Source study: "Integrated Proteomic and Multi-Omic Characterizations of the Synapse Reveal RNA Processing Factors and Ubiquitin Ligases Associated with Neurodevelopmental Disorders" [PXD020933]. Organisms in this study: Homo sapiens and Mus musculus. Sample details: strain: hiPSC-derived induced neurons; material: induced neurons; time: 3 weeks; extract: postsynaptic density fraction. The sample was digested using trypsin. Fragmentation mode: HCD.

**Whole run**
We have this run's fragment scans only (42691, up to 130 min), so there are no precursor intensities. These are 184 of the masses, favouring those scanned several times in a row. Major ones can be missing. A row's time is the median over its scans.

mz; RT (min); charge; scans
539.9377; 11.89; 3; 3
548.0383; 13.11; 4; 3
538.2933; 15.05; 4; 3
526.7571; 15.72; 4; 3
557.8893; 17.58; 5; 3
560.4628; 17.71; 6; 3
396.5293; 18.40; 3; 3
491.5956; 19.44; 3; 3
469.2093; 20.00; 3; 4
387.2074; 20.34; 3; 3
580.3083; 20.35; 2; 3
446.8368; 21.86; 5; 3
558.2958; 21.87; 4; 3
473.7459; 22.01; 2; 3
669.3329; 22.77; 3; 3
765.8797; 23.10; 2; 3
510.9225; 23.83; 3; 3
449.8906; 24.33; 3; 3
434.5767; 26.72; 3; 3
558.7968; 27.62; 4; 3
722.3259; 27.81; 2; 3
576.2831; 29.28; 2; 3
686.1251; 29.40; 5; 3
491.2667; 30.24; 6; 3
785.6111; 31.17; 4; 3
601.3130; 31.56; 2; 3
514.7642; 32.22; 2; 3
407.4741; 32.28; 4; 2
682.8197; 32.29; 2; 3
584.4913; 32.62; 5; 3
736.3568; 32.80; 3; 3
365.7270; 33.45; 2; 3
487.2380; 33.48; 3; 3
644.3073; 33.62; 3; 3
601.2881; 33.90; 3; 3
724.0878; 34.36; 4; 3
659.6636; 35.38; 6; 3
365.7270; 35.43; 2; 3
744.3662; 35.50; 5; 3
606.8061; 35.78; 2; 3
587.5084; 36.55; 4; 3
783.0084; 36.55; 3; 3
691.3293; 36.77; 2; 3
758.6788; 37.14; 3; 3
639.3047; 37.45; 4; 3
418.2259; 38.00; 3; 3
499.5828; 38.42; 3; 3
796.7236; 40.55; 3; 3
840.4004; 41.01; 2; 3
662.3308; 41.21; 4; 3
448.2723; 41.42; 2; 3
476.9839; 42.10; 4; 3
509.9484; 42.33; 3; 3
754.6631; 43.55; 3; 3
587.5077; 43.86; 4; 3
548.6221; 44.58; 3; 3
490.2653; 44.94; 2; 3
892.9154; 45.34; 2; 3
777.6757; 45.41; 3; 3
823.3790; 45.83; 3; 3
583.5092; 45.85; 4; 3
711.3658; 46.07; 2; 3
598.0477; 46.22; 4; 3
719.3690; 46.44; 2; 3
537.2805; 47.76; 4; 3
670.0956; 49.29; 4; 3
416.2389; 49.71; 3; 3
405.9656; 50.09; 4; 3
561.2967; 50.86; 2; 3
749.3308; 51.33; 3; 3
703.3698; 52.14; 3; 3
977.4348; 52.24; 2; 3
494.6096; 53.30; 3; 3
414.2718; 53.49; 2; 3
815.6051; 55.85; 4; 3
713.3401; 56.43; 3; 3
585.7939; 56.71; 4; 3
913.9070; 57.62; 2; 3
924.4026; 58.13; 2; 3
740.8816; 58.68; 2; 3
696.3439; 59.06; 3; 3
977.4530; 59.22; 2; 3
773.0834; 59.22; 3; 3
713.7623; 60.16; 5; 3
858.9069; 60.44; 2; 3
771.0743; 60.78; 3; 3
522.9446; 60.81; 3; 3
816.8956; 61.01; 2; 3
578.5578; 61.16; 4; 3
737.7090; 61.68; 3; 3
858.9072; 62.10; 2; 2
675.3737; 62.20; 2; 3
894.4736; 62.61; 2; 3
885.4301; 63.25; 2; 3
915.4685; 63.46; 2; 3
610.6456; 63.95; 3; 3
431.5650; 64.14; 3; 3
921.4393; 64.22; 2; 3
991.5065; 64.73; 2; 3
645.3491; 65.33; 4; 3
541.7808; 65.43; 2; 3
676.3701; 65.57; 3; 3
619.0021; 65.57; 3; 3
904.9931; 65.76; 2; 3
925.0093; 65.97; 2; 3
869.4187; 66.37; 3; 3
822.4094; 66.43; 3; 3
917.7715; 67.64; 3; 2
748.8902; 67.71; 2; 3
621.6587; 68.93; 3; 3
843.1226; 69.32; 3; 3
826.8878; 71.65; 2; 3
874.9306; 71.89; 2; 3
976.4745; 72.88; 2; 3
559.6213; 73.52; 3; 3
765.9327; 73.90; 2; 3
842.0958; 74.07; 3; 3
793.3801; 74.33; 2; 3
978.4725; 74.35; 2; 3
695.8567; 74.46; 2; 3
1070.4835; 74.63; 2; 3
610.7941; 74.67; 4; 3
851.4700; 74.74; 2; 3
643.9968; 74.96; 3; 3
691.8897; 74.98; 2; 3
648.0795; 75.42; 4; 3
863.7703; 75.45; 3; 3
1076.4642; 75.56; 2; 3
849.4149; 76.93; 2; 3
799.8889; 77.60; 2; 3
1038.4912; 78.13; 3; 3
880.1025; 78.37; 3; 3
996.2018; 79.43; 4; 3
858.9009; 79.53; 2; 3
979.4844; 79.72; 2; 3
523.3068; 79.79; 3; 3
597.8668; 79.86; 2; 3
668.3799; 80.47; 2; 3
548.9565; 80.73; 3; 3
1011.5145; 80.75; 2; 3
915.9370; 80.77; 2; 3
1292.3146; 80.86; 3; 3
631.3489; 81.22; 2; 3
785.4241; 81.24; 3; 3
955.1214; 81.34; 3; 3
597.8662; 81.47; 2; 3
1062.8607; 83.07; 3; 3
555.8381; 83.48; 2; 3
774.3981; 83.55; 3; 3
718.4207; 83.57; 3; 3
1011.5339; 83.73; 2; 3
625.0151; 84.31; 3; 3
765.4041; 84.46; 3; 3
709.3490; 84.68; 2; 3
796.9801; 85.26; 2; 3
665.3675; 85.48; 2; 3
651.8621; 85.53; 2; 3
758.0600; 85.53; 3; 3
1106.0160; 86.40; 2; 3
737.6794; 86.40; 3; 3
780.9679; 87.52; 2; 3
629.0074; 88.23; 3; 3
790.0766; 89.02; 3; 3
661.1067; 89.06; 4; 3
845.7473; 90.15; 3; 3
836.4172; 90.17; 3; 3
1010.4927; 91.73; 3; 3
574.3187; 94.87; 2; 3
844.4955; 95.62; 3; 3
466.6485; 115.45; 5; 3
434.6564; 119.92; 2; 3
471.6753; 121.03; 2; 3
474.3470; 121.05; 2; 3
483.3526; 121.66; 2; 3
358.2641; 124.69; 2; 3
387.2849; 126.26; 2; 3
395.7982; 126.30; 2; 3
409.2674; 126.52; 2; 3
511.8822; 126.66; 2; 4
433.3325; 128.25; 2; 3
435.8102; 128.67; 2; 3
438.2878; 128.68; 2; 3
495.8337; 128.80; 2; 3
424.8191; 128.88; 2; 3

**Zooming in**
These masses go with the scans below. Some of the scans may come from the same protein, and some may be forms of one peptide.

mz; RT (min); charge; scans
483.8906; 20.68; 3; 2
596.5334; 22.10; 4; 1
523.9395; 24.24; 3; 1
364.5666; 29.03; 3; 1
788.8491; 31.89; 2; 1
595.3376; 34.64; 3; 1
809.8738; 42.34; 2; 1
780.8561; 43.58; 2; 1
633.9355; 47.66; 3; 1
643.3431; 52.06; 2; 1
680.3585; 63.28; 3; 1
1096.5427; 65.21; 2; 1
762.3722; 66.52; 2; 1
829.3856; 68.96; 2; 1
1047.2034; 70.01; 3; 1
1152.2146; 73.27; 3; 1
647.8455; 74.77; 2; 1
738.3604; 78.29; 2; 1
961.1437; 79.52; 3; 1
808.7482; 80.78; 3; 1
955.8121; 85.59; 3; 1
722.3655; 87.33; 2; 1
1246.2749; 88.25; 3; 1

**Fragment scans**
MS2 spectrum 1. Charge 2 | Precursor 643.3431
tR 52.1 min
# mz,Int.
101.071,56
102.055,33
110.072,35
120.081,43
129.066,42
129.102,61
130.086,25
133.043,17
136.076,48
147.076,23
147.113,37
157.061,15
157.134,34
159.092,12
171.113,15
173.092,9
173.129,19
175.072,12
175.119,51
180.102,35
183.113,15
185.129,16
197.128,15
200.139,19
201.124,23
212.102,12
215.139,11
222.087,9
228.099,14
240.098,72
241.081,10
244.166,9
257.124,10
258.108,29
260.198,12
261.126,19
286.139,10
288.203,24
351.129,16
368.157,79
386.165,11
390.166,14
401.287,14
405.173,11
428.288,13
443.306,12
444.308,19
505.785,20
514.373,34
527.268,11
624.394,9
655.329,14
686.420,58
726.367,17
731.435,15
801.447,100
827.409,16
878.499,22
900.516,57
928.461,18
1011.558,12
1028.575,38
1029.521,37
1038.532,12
Candidate: EQQVDGDLLLR [0.99]
Source protein: NAD(+) hydrolase SARM1 (SARM1, Q6SZW1)
Identified fragments:
  175.12 y1
  288.20 y2
  401.29 y3
  514.37 y4
  686.42 y6
  801.45 y7
  900.52 y8
  1028.58 y9
  258.11 b2
  386.17 b3
  505.79 y9-H2O^2+
  240.10 b2-H2O
  241.08 b2-NH3
  368.16 b3-H2O
  102.06 a1
  286.14 int(GDL)
  101.07 Q immonium
Probably co-isolated: IM(+15.99)EVIDAITTTAQSHQR (3+, m/z 643.99): b2 261.13, y4 527.27, y5 655.33, y6 726.37, y7 827.41, y8 928.46

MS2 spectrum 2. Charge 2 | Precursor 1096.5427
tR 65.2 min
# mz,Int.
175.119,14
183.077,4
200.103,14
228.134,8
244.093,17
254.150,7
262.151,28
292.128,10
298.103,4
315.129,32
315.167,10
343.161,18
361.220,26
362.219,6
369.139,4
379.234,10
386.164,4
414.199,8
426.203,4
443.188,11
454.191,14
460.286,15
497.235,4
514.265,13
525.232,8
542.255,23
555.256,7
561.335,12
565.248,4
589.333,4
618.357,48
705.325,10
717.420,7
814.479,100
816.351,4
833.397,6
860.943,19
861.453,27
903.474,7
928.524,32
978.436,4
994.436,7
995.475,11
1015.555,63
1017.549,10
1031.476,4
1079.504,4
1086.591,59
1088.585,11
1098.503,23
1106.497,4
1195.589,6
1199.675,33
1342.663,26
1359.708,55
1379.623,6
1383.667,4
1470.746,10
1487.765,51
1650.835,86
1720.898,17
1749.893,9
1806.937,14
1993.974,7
Candidate: AQDAGVYQC(+57.02)LASNPVGTVVSR [0.99]
Source protein: Contactin-2 (CNTN2, Q02246)
Identified fragments:
  175.12 y1
  262.15 y2
  361.22 y3
  460.29 y4
  561.34 y5
  618.36 y6
  717.42 y7
  814.48 y8
  928.52 y9
  1015.56 y10
  1086.59 y11
  1199.68 y12
  1359.71 y13
  1487.77 y14
  1650.84 y15
  1749.89 y16
  200.10 b2
  315.13 b3
  386.16 b4
  443.19 b5
  542.26 b6
  705.33 b7
  1106.50 b10
  1470.75 y14-NH3
  183.08 b2-NH3
  298.10 b3-NH3
  369.14 b4-NH3
  525.23 b6-NH3
  816.35 b8-NH3
  514.27 a6
  228.13 int(AGV)
  244.09 int(QD)
  254.15 int(PVG)
  292.13 int(YQ)
  343.16 int(DAGV)
  565.25 int(YQC(+57.02)L)

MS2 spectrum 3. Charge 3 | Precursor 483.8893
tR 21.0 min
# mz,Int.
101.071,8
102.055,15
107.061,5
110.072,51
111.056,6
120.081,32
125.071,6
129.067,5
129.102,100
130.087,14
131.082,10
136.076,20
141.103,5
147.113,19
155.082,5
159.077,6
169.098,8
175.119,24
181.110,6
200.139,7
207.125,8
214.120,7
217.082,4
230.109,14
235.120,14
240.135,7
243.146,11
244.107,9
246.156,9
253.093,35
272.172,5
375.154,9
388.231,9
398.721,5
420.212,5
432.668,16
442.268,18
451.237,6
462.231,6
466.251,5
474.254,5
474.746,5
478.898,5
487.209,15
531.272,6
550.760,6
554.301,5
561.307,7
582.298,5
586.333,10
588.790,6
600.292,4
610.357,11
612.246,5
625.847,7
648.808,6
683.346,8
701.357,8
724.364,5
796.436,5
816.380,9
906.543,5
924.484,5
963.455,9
Candidate: HDPHFDDTPAAAR [0.99]
Source protein: Voltage-dependent calcium channel beta subunit-associated regulatory protein (CBARP, Q8N350)
Identified fragments:
  175.12 y1
  246.16 y2
  388.23 y4
  243.15 y5^2+
  586.33 y6
  701.36 y7
  816.38 y8
  963.46 y9
  550.76 y10^2+
  253.09 b2
  487.21 b4
  244.11 b4^2+
  375.15 b6^2+
  432.67 b7^2+
  683.35 y7-H2O
  214.12 int(AAA)
  240.14 int(PAA)
  612.25 int(PHFDD)
  110.07 H immonium
  120.08 F immonium

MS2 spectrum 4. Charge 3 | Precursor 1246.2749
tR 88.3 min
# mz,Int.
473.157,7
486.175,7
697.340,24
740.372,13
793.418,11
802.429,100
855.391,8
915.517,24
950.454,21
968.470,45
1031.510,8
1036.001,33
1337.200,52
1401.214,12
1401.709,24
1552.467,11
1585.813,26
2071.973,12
Candidate: TLGGAGDDPAIPVIEEEPGGGGC(+57.02)PGSGLC(+57.02)VLPSGSVLDK via the M+2 peak [0.60]
Source protein: Voltage-dependent calcium channel beta subunit-associated regulatory protein (CBARP, Q8N350), if the peptide is right
Identified fragments:
  802.43 y8
  915.52 y9
  1585.81 y16
  793.42 y16^2+
  1036.00 y22^2+
  855.39 b10
  968.47 b11
  950.45 b11-H2O
  486.18 int(PGGGGC(+57.02))
  697.34 int(PVIEEE)

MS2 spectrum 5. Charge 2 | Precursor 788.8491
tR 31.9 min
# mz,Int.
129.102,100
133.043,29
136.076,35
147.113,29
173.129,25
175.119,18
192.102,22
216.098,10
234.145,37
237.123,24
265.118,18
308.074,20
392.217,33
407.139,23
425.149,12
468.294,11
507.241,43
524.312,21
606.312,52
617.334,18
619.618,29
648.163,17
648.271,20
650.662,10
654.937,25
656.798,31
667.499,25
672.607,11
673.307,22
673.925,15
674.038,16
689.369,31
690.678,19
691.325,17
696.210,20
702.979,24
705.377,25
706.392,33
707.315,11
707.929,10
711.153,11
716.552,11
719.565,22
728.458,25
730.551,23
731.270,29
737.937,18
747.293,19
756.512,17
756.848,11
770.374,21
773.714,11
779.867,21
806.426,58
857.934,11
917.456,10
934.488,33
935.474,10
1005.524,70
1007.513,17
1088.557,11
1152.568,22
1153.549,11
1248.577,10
Candidate: YTC(+57.02)M(+15.99)AQTVVDSASK [0.90]
Source protein: Contactin-2 (CNTN2, Q02246)
Identified fragments:
  147.11 y1
  234.15 y2
  392.22 y4
  507.24 y5
  606.31 y6
  705.38 y7
  806.43 y8
  934.49 y9
  1005.52 y10
  1152.57 y11
  656.80 y12^2+
  707.32 y13^2+
  265.12 b2
  425.15 b3
  129.10 y1-H2O
  917.46 y9-NH3
  1088.56 y11-CH4SO
  407.14 b3-H2O
  237.12 a2
  133.04 C(cam) immonium
  136.08 Y immonium

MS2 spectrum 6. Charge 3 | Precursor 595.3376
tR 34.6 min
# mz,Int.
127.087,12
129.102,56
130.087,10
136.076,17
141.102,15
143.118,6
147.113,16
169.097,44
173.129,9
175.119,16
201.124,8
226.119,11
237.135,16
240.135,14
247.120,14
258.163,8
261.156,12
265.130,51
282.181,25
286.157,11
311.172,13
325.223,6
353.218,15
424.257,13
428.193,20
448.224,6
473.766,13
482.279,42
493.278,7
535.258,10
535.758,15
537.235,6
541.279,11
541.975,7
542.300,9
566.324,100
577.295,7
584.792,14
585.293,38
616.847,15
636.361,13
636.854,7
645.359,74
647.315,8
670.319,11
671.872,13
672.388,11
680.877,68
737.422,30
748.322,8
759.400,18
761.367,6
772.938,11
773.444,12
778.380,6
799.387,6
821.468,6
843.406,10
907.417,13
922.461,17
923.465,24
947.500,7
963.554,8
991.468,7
Candidate: AAPALAGTPAPPAGAARPAR [0.90]
Source protein: Voltage-dependent calcium channel beta subunit-associated regulatory protein (CBARP, Q8N350)
Identified fragments:
  175.12 y1
  963.55 y10
  482.28 y10^2+
  566.32 y12^2+
  616.85 y13^2+
  645.36 y14^2+
  680.88 y15^2+
  737.42 y16^2+
  772.94 y17^2+
  240.14 b3
  311.17 b4
  424.26 b5
  473.77 y10-NH3^2+
  671.87 y15-H2O^2+
  141.10 int(AP-CO)
  169.10 int(AP)
  226.12 int(PAG)
  282.18 int(PAL)
  353.22 int(APAL)
  773.44 y17^2+ isotope

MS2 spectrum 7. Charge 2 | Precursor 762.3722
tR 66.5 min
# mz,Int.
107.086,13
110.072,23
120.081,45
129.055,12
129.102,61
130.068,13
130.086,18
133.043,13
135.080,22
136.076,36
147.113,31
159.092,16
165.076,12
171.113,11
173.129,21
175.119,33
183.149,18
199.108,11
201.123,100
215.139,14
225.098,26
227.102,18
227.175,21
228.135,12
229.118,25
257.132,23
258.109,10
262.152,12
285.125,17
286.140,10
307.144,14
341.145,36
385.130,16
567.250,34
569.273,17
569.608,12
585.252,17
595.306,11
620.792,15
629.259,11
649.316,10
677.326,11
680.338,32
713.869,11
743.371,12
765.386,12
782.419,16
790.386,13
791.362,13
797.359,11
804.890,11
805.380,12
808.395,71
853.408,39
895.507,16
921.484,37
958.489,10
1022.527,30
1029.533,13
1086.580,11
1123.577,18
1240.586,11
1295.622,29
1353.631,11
Candidate: DIGDTTIQLSW(+31.99)SR [0.90]
Source protein: Contactin-2 (CNTN2, Q02246)
Identified fragments:
  175.12 y1
  262.15 y2
  567.25 y4
  680.34 y5
  808.40 y6
  921.48 y7
  1022.53 y8
  1123.58 y9
  1295.62 y11
  229.12 b2
  286.14 b3
  790.39 y6-H2O
  791.36 y6-NH3
  585.25 b6-H2O
  201.12 a2
  159.09 W immonium

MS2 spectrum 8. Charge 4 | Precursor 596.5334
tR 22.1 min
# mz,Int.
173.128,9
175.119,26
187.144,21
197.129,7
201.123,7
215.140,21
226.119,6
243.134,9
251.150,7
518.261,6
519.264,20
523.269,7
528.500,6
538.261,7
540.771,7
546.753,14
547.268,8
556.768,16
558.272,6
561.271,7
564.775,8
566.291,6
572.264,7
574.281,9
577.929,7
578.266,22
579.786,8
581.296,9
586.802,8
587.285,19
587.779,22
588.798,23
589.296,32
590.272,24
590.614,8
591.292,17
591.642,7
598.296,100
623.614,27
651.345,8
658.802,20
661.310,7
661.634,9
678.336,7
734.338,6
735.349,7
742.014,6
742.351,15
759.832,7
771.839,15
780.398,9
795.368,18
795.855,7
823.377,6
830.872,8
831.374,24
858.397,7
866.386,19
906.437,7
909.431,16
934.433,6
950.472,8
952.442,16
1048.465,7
Candidate: ASLELHAAASDHSSSGNDRDSVR via the M+1 peak [0.90]
Source protein: Voltage-dependent calcium channel beta subunit-associated regulatory protein (CBARP, Q8N350)
Identified fragments:
  175.12 y1
  546.75 y10^2+
  590.27 y11^2+
  658.80 y12^2+
  759.83 y14^2+
  830.87 y16^2+
  866.39 y17^2+
  577.93 y17^3+
  623.61 y18^3+
  661.31 y19^3+
  742.01 y21^3+
  556.77 y21^4+
  651.35 b6
  578.27 y17^3+ isotope
  742.35 y21^3+ isotope
  831.37 y16^2+ isotope

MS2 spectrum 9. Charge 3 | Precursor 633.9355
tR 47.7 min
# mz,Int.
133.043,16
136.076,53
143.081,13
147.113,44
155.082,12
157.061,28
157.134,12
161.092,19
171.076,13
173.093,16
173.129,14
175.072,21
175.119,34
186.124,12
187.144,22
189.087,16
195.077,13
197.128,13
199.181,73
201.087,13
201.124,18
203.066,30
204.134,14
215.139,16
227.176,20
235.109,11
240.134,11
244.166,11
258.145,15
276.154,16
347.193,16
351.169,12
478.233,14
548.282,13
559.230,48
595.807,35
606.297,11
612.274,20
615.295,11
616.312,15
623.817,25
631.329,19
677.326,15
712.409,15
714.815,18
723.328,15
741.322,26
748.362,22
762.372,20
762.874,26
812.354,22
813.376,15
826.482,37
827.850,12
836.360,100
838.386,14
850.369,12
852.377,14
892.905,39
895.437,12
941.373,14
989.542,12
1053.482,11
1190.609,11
Candidate: SDEGKYTC(+57.02)FAENFM(+15.99)GK [0.99]
Source protein: Contactin-2 (CNTN2, Q02246)
Identified fragments:
  147.11 y1
  204.13 y2
  351.17 y3
  612.27 y5
  741.32 y6
  812.35 y7
  203.07 b2
  941.37 b8
  186.12 y2-H2O
  548.28 y5-CH4SO
  677.33 y6-CH4SO
  748.36 y7-CH4SO
  175.07 a2
  133.04 C(cam) immonium
  136.08 Y immonium

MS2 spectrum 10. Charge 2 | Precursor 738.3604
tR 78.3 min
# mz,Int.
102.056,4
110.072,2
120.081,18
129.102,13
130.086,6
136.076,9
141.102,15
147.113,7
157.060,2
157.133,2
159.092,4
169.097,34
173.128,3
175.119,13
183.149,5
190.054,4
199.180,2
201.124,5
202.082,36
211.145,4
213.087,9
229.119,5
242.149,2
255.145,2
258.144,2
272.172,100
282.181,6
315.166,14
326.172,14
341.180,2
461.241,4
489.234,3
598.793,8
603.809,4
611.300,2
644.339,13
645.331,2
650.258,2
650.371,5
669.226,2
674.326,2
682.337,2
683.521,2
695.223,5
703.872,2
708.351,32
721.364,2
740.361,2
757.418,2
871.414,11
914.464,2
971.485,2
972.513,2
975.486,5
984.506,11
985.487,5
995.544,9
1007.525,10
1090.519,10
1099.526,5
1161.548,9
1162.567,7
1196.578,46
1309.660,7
Candidate: SNLADW(+31.99)LGSLDPR [0.90]
Source protein: NAD(+) hydrolase SARM1 (SARM1, Q6SZW1)
Identified fragments:
  175.12 y1
  272.17 y2
  644.34 y6
  757.42 y7
  975.49 y8
  1090.52 y9
  1161.55 y10
  202.08 b2
  315.17 b3
  255.15 y2-NH3
  258.14 int(LGS)
  326.17 int(LDP)
  159.09 W immonium

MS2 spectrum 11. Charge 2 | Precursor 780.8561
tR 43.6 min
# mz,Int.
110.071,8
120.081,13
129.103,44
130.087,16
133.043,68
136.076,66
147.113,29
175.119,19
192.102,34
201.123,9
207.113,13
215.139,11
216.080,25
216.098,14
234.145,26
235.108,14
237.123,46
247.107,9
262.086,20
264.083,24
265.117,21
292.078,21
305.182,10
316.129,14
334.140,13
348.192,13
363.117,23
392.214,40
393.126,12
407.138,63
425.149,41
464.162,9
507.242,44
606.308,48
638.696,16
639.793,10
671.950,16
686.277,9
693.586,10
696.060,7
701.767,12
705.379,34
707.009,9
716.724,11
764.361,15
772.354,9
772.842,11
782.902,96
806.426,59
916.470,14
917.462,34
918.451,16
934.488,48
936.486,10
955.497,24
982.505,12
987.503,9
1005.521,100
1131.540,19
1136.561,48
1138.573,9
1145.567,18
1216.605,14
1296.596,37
Against scan 5, the neutral mass is about 15.99 Da lighter. The peaks in common include scan 5's y2, y4, y5, y6, y7, y8, y9 and y10. Shifted by that mass: scan 5's y11 to 1136.56.
Candidate: YTC(+57.02)MAQTVVDSASK [0.99]
Source protein: Contactin-2 (CNTN2, Q02246)
Identified fragments:
  147.11 y1
  234.15 y2
  305.18 y3
  392.21 y4
  507.24 y5
  606.31 y6
  705.38 y7
  806.43 y8
  934.49 y9
  1005.52 y10
  1136.56 y11
  1296.60 y12
  265.12 b2
  425.15 b3
  129.10 y1-H2O
  130.09 y1-NH3
  916.47 y9-H2O
  917.46 y9-NH3
  987.50 y10-H2O
  639.79 y12-H2O^2+
  247.11 b2-H2O
  407.14 b3-H2O
  237.12 a2
  201.12 int(TV)
  262.09 int(TC(+57.02))
  264.08 int(C(+57.02)M-CO)
  292.08 int(C(+57.02)M)
  363.12 int(C(+57.02)MA)
  393.13 int(TC(+57.02)M)
  464.16 int(TC(+57.02)MA)
  133.04 C(cam) immonium
  136.08 Y immonium

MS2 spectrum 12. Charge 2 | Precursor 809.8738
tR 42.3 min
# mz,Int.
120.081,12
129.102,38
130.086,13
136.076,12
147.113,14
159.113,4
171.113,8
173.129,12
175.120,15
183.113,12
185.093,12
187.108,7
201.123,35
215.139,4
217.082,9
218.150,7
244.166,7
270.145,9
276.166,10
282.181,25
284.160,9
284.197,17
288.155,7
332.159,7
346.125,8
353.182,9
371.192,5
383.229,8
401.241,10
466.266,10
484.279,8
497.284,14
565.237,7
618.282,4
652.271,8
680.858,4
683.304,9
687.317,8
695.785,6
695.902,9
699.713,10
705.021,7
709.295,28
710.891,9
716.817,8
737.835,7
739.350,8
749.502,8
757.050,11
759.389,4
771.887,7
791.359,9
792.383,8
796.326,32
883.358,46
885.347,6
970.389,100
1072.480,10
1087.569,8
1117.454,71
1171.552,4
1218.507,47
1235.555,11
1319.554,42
Candidate: LSVTTFSSSGSC(+57.02)ETR [0.99]
Source protein: Receptor-type tyrosine-protein phosphatase O (PTPRO, Q16827)
Identified fragments:
  175.12 y1
  276.17 y2
  565.24 y4
  652.27 y5
  709.30 y6
  796.33 y7
  883.36 y8
  970.39 y9
  1117.45 y10
  1218.51 y11
  1319.55 y12
  201.12 b2
  401.24 b4
  183.11 b2-H2O
  282.18 b3-H2O
  383.23 b4-H2O
  484.28 b5-H2O
  173.13 a2
  159.11 int(SV-CO)
  187.11 int(SV)
  270.15 int(SVT-H2O)
  288.16 int(SVT)
  120.08 F immonium

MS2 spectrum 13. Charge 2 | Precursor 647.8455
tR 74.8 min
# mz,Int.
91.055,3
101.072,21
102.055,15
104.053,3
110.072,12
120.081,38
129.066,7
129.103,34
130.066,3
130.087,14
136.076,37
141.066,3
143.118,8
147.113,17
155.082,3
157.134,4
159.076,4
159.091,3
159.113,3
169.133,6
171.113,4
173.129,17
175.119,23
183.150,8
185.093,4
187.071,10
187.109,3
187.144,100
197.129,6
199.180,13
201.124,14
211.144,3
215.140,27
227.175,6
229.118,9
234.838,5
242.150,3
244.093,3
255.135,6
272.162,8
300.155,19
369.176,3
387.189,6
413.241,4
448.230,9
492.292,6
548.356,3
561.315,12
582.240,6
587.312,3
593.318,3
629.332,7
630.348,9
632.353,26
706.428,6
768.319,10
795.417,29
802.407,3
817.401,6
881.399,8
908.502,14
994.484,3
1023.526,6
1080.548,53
Candidate: TLGDLYAISWR [0.99]
Source protein: SH3 and PX domain-containing protein 2B (Sh3pxd2b, A0A5F8MPP7, Mus musculus)
Identified fragments:
  175.12 y1
  448.23 y3
  561.32 y4
  632.35 y5
  795.42 y6
  908.50 y7
  1023.53 y8
  1080.55 y9
  215.14 b2
  272.16 b3
  387.19 b4
  197.13 b2-H2O
  369.18 b4-H2O
  187.14 a2
  143.12 int(LG-CO)
  171.11 int(LG)
  173.13 int(IS-CO)
  201.12 int(IS)
  229.12 int(DL)
  136.08 Y immonium
  159.09 W immonium

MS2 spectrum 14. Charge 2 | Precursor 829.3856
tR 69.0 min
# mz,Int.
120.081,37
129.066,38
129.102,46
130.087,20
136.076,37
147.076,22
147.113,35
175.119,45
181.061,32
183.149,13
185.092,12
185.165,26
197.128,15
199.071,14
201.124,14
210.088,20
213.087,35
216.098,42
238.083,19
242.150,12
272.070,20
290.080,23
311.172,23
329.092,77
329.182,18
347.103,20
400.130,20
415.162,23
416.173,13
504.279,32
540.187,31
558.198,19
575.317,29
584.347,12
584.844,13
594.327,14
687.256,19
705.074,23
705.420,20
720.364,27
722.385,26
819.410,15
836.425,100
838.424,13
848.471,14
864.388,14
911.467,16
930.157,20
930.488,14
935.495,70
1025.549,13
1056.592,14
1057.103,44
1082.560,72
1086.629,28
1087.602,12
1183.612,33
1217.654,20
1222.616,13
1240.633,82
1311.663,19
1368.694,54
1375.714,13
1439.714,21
Candidate: EC(+57.02)GAGTFVNFASLER [0.99]
Source protein: Receptor-type tyrosine-protein phosphatase O (PTPRO, Q16827)
Identified fragments:
  175.12 y1
  504.28 y4
  575.32 y5
  722.39 y6
  836.43 y7
  935.50 y8
  1082.56 y9
  1183.61 y10
  1240.63 y11
  1311.66 y12
  1368.69 y13
  290.08 b2
  347.10 b3
  1222.62 y11-H2O
  272.07 b2-H2O
  329.09 b3-H2O
  400.13 b4-H2O
  558.20 b6-H2O
  129.07 int(GA)
  201.12 int(SL)
  120.08 F immonium

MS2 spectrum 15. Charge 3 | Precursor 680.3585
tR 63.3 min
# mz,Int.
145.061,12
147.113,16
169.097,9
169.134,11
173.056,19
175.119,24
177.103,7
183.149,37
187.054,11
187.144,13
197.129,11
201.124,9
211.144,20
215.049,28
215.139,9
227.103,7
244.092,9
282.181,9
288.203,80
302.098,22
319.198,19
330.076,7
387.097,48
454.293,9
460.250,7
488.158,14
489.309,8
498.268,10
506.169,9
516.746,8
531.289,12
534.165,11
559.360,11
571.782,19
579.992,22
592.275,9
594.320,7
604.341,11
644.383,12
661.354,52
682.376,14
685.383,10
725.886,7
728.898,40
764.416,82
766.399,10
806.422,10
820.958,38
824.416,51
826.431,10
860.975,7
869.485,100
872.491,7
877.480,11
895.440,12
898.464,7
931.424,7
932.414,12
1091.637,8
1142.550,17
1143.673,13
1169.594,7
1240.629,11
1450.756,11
Candidate: N(+0.98)GEPLASQNRVEVLAGDLR [0.98]
Source protein: Contactin-2 (CNTN2, Q02246)
Identified fragments:
  175.12 y1
  288.20 y2
  460.25 y4
  531.29 y5
  872.49 y8
  685.38 y12^2+
  728.90 y13^2+
  764.42 y14^2+
  820.96 y15^2+
  869.49 y16^2+
  579.99 y16^3+
  173.06 b2
  302.10 b3
  860.98 y16-NH3^2+
  145.06 a2
  183.15 int(PL-CO)
  211.14 int(PL)
  227.10 int(EP)
  244.09 int(AGD)
  282.18 int(PLA)

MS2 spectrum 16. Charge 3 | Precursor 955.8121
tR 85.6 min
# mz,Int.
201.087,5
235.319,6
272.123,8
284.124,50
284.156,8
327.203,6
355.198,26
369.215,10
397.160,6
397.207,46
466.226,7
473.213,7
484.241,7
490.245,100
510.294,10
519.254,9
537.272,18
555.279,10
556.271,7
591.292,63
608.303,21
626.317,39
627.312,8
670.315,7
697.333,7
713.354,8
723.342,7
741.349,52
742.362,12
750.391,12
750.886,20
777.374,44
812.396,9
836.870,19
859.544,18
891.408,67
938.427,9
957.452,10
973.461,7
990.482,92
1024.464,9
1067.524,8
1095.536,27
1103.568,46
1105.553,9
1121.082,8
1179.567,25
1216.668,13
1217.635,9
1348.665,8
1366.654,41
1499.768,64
Candidate: EAAPSVAPSGLSGGGGAPGELIVNWTPMSR [0.90]
Source protein: Contactin-2 (CNTN2, Q02246)
Identified fragments:
  490.25 y4
  591.29 y5
  777.37 y6
  891.41 y7
  990.48 y8
  1103.57 y9
  1216.67 y10
  1499.77 y13
  750.39 y13^2+
  201.09 b2
  272.12 b3
  555.28 b6
  626.32 b7
  1067.52 b12
  1366.65 b17
  473.21 y4-NH3
  973.46 y8-NH3
  537.27 b6-H2O
  608.30 b7-H2O
  1348.67 b17-H2O
  284.12 int(PGE)
  327.20 int(IVN)
  355.20 int(APSV)
  397.21 int(PGEL)
  510.29 int(PGELI)

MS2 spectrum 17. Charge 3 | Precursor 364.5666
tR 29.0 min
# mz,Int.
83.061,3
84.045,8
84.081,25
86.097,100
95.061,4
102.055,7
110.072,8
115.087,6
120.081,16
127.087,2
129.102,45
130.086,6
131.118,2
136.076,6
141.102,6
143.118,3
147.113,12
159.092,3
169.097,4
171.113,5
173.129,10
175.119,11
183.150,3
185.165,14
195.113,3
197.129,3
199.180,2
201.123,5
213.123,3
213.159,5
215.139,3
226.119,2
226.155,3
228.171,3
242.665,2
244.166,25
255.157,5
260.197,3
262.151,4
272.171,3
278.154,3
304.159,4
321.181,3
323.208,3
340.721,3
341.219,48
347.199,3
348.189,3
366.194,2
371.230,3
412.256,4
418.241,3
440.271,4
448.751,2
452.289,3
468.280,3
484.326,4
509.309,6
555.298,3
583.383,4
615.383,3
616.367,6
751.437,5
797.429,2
Candidate: LVKLEPAPPK [0.99]
Source protein: Receptor-type tyrosine-protein phosphatase O (PTPRO, Q16827)
Identified fragments:
  147.11 y1
  244.17 y2
  341.22 y3
  171.11 y3^2+
  412.26 y4
  509.31 y5
  255.16 y5^2+
  751.44 y7
  440.27 y8^2+
  213.16 b2
  583.38 b5
  340.72 b6^2+
  129.10 y1-H2O
  130.09 y1-NH3
  226.16 y2-H2O
  323.21 y3-H2O
  185.17 a2
  141.10 int(PA-CO)
  169.10 int(PA)
  195.11 int(PP)
  228.17 int(VK)
  371.23 int(KLE)
  468.28 int(KLEP)
  84.05 E-H2O immonium
  84.08 K-NH3 immonium
  86.10 L/I immonium
  102.06 E immonium

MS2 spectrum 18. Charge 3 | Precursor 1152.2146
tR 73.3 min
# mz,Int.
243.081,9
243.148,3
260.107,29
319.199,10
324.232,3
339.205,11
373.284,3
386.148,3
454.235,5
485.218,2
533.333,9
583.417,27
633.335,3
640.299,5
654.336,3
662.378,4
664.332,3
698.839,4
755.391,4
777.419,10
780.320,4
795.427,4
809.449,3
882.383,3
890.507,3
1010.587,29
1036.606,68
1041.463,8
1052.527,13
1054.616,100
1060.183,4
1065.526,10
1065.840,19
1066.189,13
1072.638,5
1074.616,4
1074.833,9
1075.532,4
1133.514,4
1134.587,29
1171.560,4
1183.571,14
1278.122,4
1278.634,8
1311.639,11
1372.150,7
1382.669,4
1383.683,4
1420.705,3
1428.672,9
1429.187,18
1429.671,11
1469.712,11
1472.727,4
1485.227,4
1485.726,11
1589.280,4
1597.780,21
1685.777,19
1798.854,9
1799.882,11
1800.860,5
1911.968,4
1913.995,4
Candidate: no confident match

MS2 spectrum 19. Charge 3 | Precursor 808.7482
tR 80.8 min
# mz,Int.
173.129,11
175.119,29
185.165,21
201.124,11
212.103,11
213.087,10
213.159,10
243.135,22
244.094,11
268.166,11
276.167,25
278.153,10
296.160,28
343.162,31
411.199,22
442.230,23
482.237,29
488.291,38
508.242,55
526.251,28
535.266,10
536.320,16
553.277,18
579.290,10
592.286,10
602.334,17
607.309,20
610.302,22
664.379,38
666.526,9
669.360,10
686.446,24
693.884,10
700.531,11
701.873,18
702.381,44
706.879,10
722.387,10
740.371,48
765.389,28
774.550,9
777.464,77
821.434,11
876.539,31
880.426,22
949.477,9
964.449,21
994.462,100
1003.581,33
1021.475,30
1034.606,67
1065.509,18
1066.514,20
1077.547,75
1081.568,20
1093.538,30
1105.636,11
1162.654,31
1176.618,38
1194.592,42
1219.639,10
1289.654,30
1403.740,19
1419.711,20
Candidate: AGGPGAAAGPGEAGPGSGAGTVLQFLTR [0.99]
Source protein: Voltage-dependent calcium channel beta subunit-associated regulatory protein (CBARP, Q8N350)
Identified fragments:
  175.12 y1
  276.17 y2
  536.32 y4
  664.38 y5
  777.46 y6
  876.54 y7
  1034.61 y9
  1105.64 y10
  1162.65 y11
  702.38 y14^2+
  411.20 b6
  482.24 b7
  553.28 b8
  610.30 b9
  964.45 b13
  1021.48 b14
  693.88 y14-NH3^2+
  722.39 y15-NH3^2+
  535.27 b8-H2O
  592.29 b9-H2O
  212.10 int(GGP)
  488.29 int(VLQF)

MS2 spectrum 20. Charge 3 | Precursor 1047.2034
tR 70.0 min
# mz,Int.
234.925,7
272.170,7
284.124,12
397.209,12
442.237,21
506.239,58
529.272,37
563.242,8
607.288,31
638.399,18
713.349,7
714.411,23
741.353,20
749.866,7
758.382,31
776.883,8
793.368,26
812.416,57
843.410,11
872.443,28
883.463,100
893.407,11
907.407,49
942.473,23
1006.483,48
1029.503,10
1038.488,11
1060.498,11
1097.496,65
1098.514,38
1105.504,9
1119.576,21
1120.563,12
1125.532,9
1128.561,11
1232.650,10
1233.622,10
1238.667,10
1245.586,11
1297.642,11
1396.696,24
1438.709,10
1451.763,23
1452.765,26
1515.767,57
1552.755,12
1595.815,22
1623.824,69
Candidate: TREAAPSVAPSGLSGGGGAPGELIVNWTPM(+15.99)SR via the M+1 peak [0.90]
Source protein: Contactin-2 (CNTN2, Q02246)
Identified fragments:
  506.24 y4
  607.29 y5
  793.37 y6
  907.41 y7
  1006.48 y8
  1119.58 y9
  1232.65 y10
  1515.77 y13
  758.38 y13^2+
  1128.56 y23^2+
  529.27 b5
  713.35 b7
  812.42 b8
  883.46 b9
  442.24 b9^2+
  1438.71 b16
  1552.76 b18
  776.88 b18^2+
  1623.82 b19
  843.41 y7-CH4SO
  1451.76 y13-CH4SO
  749.87 y13-NH3^2+
  942.47 y19-H2O^2+
  1595.82 a19
  284.12 int(PGE)
  397.21 int(PGEL)
  1452.77 y13-CH4SO isotope

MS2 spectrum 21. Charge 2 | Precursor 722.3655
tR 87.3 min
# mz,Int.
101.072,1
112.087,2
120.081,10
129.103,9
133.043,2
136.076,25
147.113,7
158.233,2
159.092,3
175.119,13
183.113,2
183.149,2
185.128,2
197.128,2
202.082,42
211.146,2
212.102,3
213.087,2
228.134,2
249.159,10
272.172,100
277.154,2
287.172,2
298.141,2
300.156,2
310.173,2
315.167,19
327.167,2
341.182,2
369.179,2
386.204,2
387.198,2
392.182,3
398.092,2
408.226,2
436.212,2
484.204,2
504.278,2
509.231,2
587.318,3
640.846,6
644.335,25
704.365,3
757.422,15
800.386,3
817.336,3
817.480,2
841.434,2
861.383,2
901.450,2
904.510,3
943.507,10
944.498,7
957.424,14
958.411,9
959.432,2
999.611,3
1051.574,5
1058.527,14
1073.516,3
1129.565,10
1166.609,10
Compared with scan 10, the neutral mass is about 31.99 Da lighter. Recurring here: that scan's b2, b3, y1, y2, y6 and y7. Moved by the same mass: scan 10's y8 to 943.51, y9 to 1058.53, y10 to 1129.57.
Candidate: SNLADWLGSLDPR [0.99]
Source protein: NAD(+) hydrolase SARM1 (SARM1, Q6SZW1)
Identified fragments:
  175.12 y1
  272.17 y2
  387.20 y3
  587.32 y5
  644.34 y6
  757.42 y7
  943.51 y8
  1058.53 y9
  1129.57 y10
  202.08 b2
  315.17 b3
  386.20 b4
  298.14 b3-NH3
  369.18 b4-NH3
  484.20 b5-NH3
  287.17 a3
  185.13 int(LA)
  213.09 int(DP)
  228.13 int(NL)
  300.16 int(LAD)
  112.09 R-NH3 immonium
  159.09 W immonium
Probably co-isolated: YLDFSSIITEVR (2+, m/z 721.88): b2 277.15, b3 392.18, y4 504.28, y7 817.48, y8 904.51, y9 1051.57, y10 1166.61

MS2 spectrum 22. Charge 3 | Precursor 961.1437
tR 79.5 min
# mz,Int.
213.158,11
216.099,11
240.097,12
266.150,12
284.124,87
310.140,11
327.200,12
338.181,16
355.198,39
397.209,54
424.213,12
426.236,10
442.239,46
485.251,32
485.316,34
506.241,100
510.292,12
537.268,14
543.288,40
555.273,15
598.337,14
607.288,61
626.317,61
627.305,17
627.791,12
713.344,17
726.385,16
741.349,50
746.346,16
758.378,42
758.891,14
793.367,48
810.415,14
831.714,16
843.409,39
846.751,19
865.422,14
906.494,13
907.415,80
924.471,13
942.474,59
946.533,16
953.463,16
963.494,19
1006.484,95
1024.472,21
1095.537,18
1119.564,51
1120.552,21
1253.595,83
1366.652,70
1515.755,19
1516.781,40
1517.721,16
Against scan 16, this peptide measures about 15.99 Da heavier. Shared peaks include scan 16's b6, b7 and b17. Moved by the same mass: scan 16's y4 to 506.24, y5 to 607.29, y6 to 793.37, y7 to 907.42, y8 to 1006.48.
Candidate: EAAPSVAPSGLSGGGGAPGELIVNWTPM(+15.99)SR [0.90]
Source protein: Contactin-2 (CNTN2, Q02246)
Identified fragments:
  506.24 y4
  607.29 y5
  793.37 y6
  907.42 y7
  1006.48 y8
  1119.56 y9
  1515.76 y13
  758.38 y13^2+
  555.27 b6
  626.32 b7
  810.42 b9
  1366.65 b17
  442.24 y4-CH4SO
  543.29 y5-CH4SO
  843.41 y7-CH4SO
  726.39 y13-CH4SO^2+
  942.47 y19-H2O^2+
  537.27 b6-H2O
  213.16 int(IV)
  284.12 int(PGE)
  355.20 int(APSV)
  397.21 int(PGEL)
  510.29 int(PGELI)

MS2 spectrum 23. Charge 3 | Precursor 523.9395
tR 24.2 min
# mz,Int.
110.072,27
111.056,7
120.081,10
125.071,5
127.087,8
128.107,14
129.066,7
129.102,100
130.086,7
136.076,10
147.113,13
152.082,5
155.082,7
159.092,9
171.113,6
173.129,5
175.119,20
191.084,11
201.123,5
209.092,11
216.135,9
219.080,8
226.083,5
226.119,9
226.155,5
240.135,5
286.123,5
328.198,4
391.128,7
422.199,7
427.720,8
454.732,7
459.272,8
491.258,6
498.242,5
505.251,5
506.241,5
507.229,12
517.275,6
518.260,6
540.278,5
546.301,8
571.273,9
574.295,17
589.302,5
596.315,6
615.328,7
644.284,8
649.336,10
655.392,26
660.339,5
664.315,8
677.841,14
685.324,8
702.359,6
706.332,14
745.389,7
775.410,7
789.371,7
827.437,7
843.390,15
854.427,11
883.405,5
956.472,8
Candidate: SKGPMIIHC(+57.02)SAGVGR [0.99]
Source protein: Receptor-type tyrosine-protein phosphatase O (PTPRO, Q16827)
Identified fragments:
  175.12 y1
  459.27 y5
  546.30 y6
  706.33 y7
  843.39 y8
  422.20 y8^2+
  956.47 y9
  649.34 y12^2+
  677.84 y13^2+
  216.14 b2
  518.26 prec-NH3^3+
  286.12 int(GPM)
  110.07 H immonium

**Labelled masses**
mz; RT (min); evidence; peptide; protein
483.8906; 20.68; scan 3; HDPHFDDTPAAAR; CBARP
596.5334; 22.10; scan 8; ASLELHAAASDHSSSGNDRDSVR via the M+1 peak; CBARP
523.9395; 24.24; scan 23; SKGPMIIHC(+57.02)SAGVGR; PTPRO
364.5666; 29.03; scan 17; LVKLEPAPPK; PTPRO
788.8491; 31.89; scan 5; YTC(+57.02)M(+15.99)AQTVVDSASK; CNTN2
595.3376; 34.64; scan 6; AAPALAGTPAPPAGAARPAR; CBARP
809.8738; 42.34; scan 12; LSVTTFSSSGSC(+57.02)ETR; PTPRO
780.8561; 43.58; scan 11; YTC(+57.02)MAQTVVDSASK; CNTN2
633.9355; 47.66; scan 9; SDEGKYTC(+57.02)FAENFM(+15.99)GK; CNTN2
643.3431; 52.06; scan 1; EQQVDGDLLLR; SARM1
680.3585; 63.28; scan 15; N(+0.98)GEPLASQNRVEVLAGDLR; CNTN2
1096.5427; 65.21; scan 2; AQDAGVYQC(+57.02)LASNPVGTVVSR; CNTN2
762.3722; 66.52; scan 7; DIGDTTIQLSW(+31.99)SR; CNTN2
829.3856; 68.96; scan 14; EC(+57.02)GAGTFVNFASLER; PTPRO
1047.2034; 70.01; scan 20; TREAAPSVAPSGLSGGGGAPGELIVNWTPM(+15.99)SR via the M+1 peak; CNTN2
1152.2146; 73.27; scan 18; no label; -
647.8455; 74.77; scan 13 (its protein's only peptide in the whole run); TLGDLYAISWR; Sh3pxd2b (rests on one peptide)
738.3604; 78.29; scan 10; SNLADW(+31.99)LGSLDPR; SARM1
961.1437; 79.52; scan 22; EAAPSVAPSGLSGGGGAPGELIVNWTPM(+15.99)SR; CNTN2
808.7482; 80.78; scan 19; AGGPGAAAGPGEAGPGSGAGTVLQFLTR; CBARP
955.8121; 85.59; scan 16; EAAPSVAPSGLSGGGGAPGELIVNWTPMSR; CNTN2
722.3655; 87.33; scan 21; SNLADWLGSLDPR; SARM1
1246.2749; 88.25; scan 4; TLGGAGDDPAIPVIEEEPGGGGC(+57.02)PGSGLC(+57.02)VLPSGSVLDK via the M+2 peak (uncertain); CBARP, if the peptide is right

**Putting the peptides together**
- Scans 1, 10 and 21: 2 peptides of NAD(+) hydrolase SARM1 (SARM1, Q6SZW1). These scans cover residues 435-445 and 485-497 of its 724 residues.
- Scans 2, 5, 7, 9, 11, 15, 16, 20 and 22: 7 peptides of Contactin-2 (CNTN2, Q02246). These scans cover residues 103-123, 363-381, 481-496, 585-598, 618-630 and 705-736 of its 1040 residues.
- Scans 3, 6, 8 and 19: 4 peptides of Voltage-dependent calcium channel beta subunit-associated regulatory protein (CBARP, Q8N350). These scans cover residues 266-293, 442-464, 556-568 and 594-613 of its 705 residues. Scan 4 may belong here too.
- Scans 12, 14, 17 and 23: 4 peptides of Receptor-type tyrosine-protein phosphatase O (PTPRO, Q16827). These scans cover residues 396-410, 718-727, 854-868 and 1128-1142 of its 1216 residues.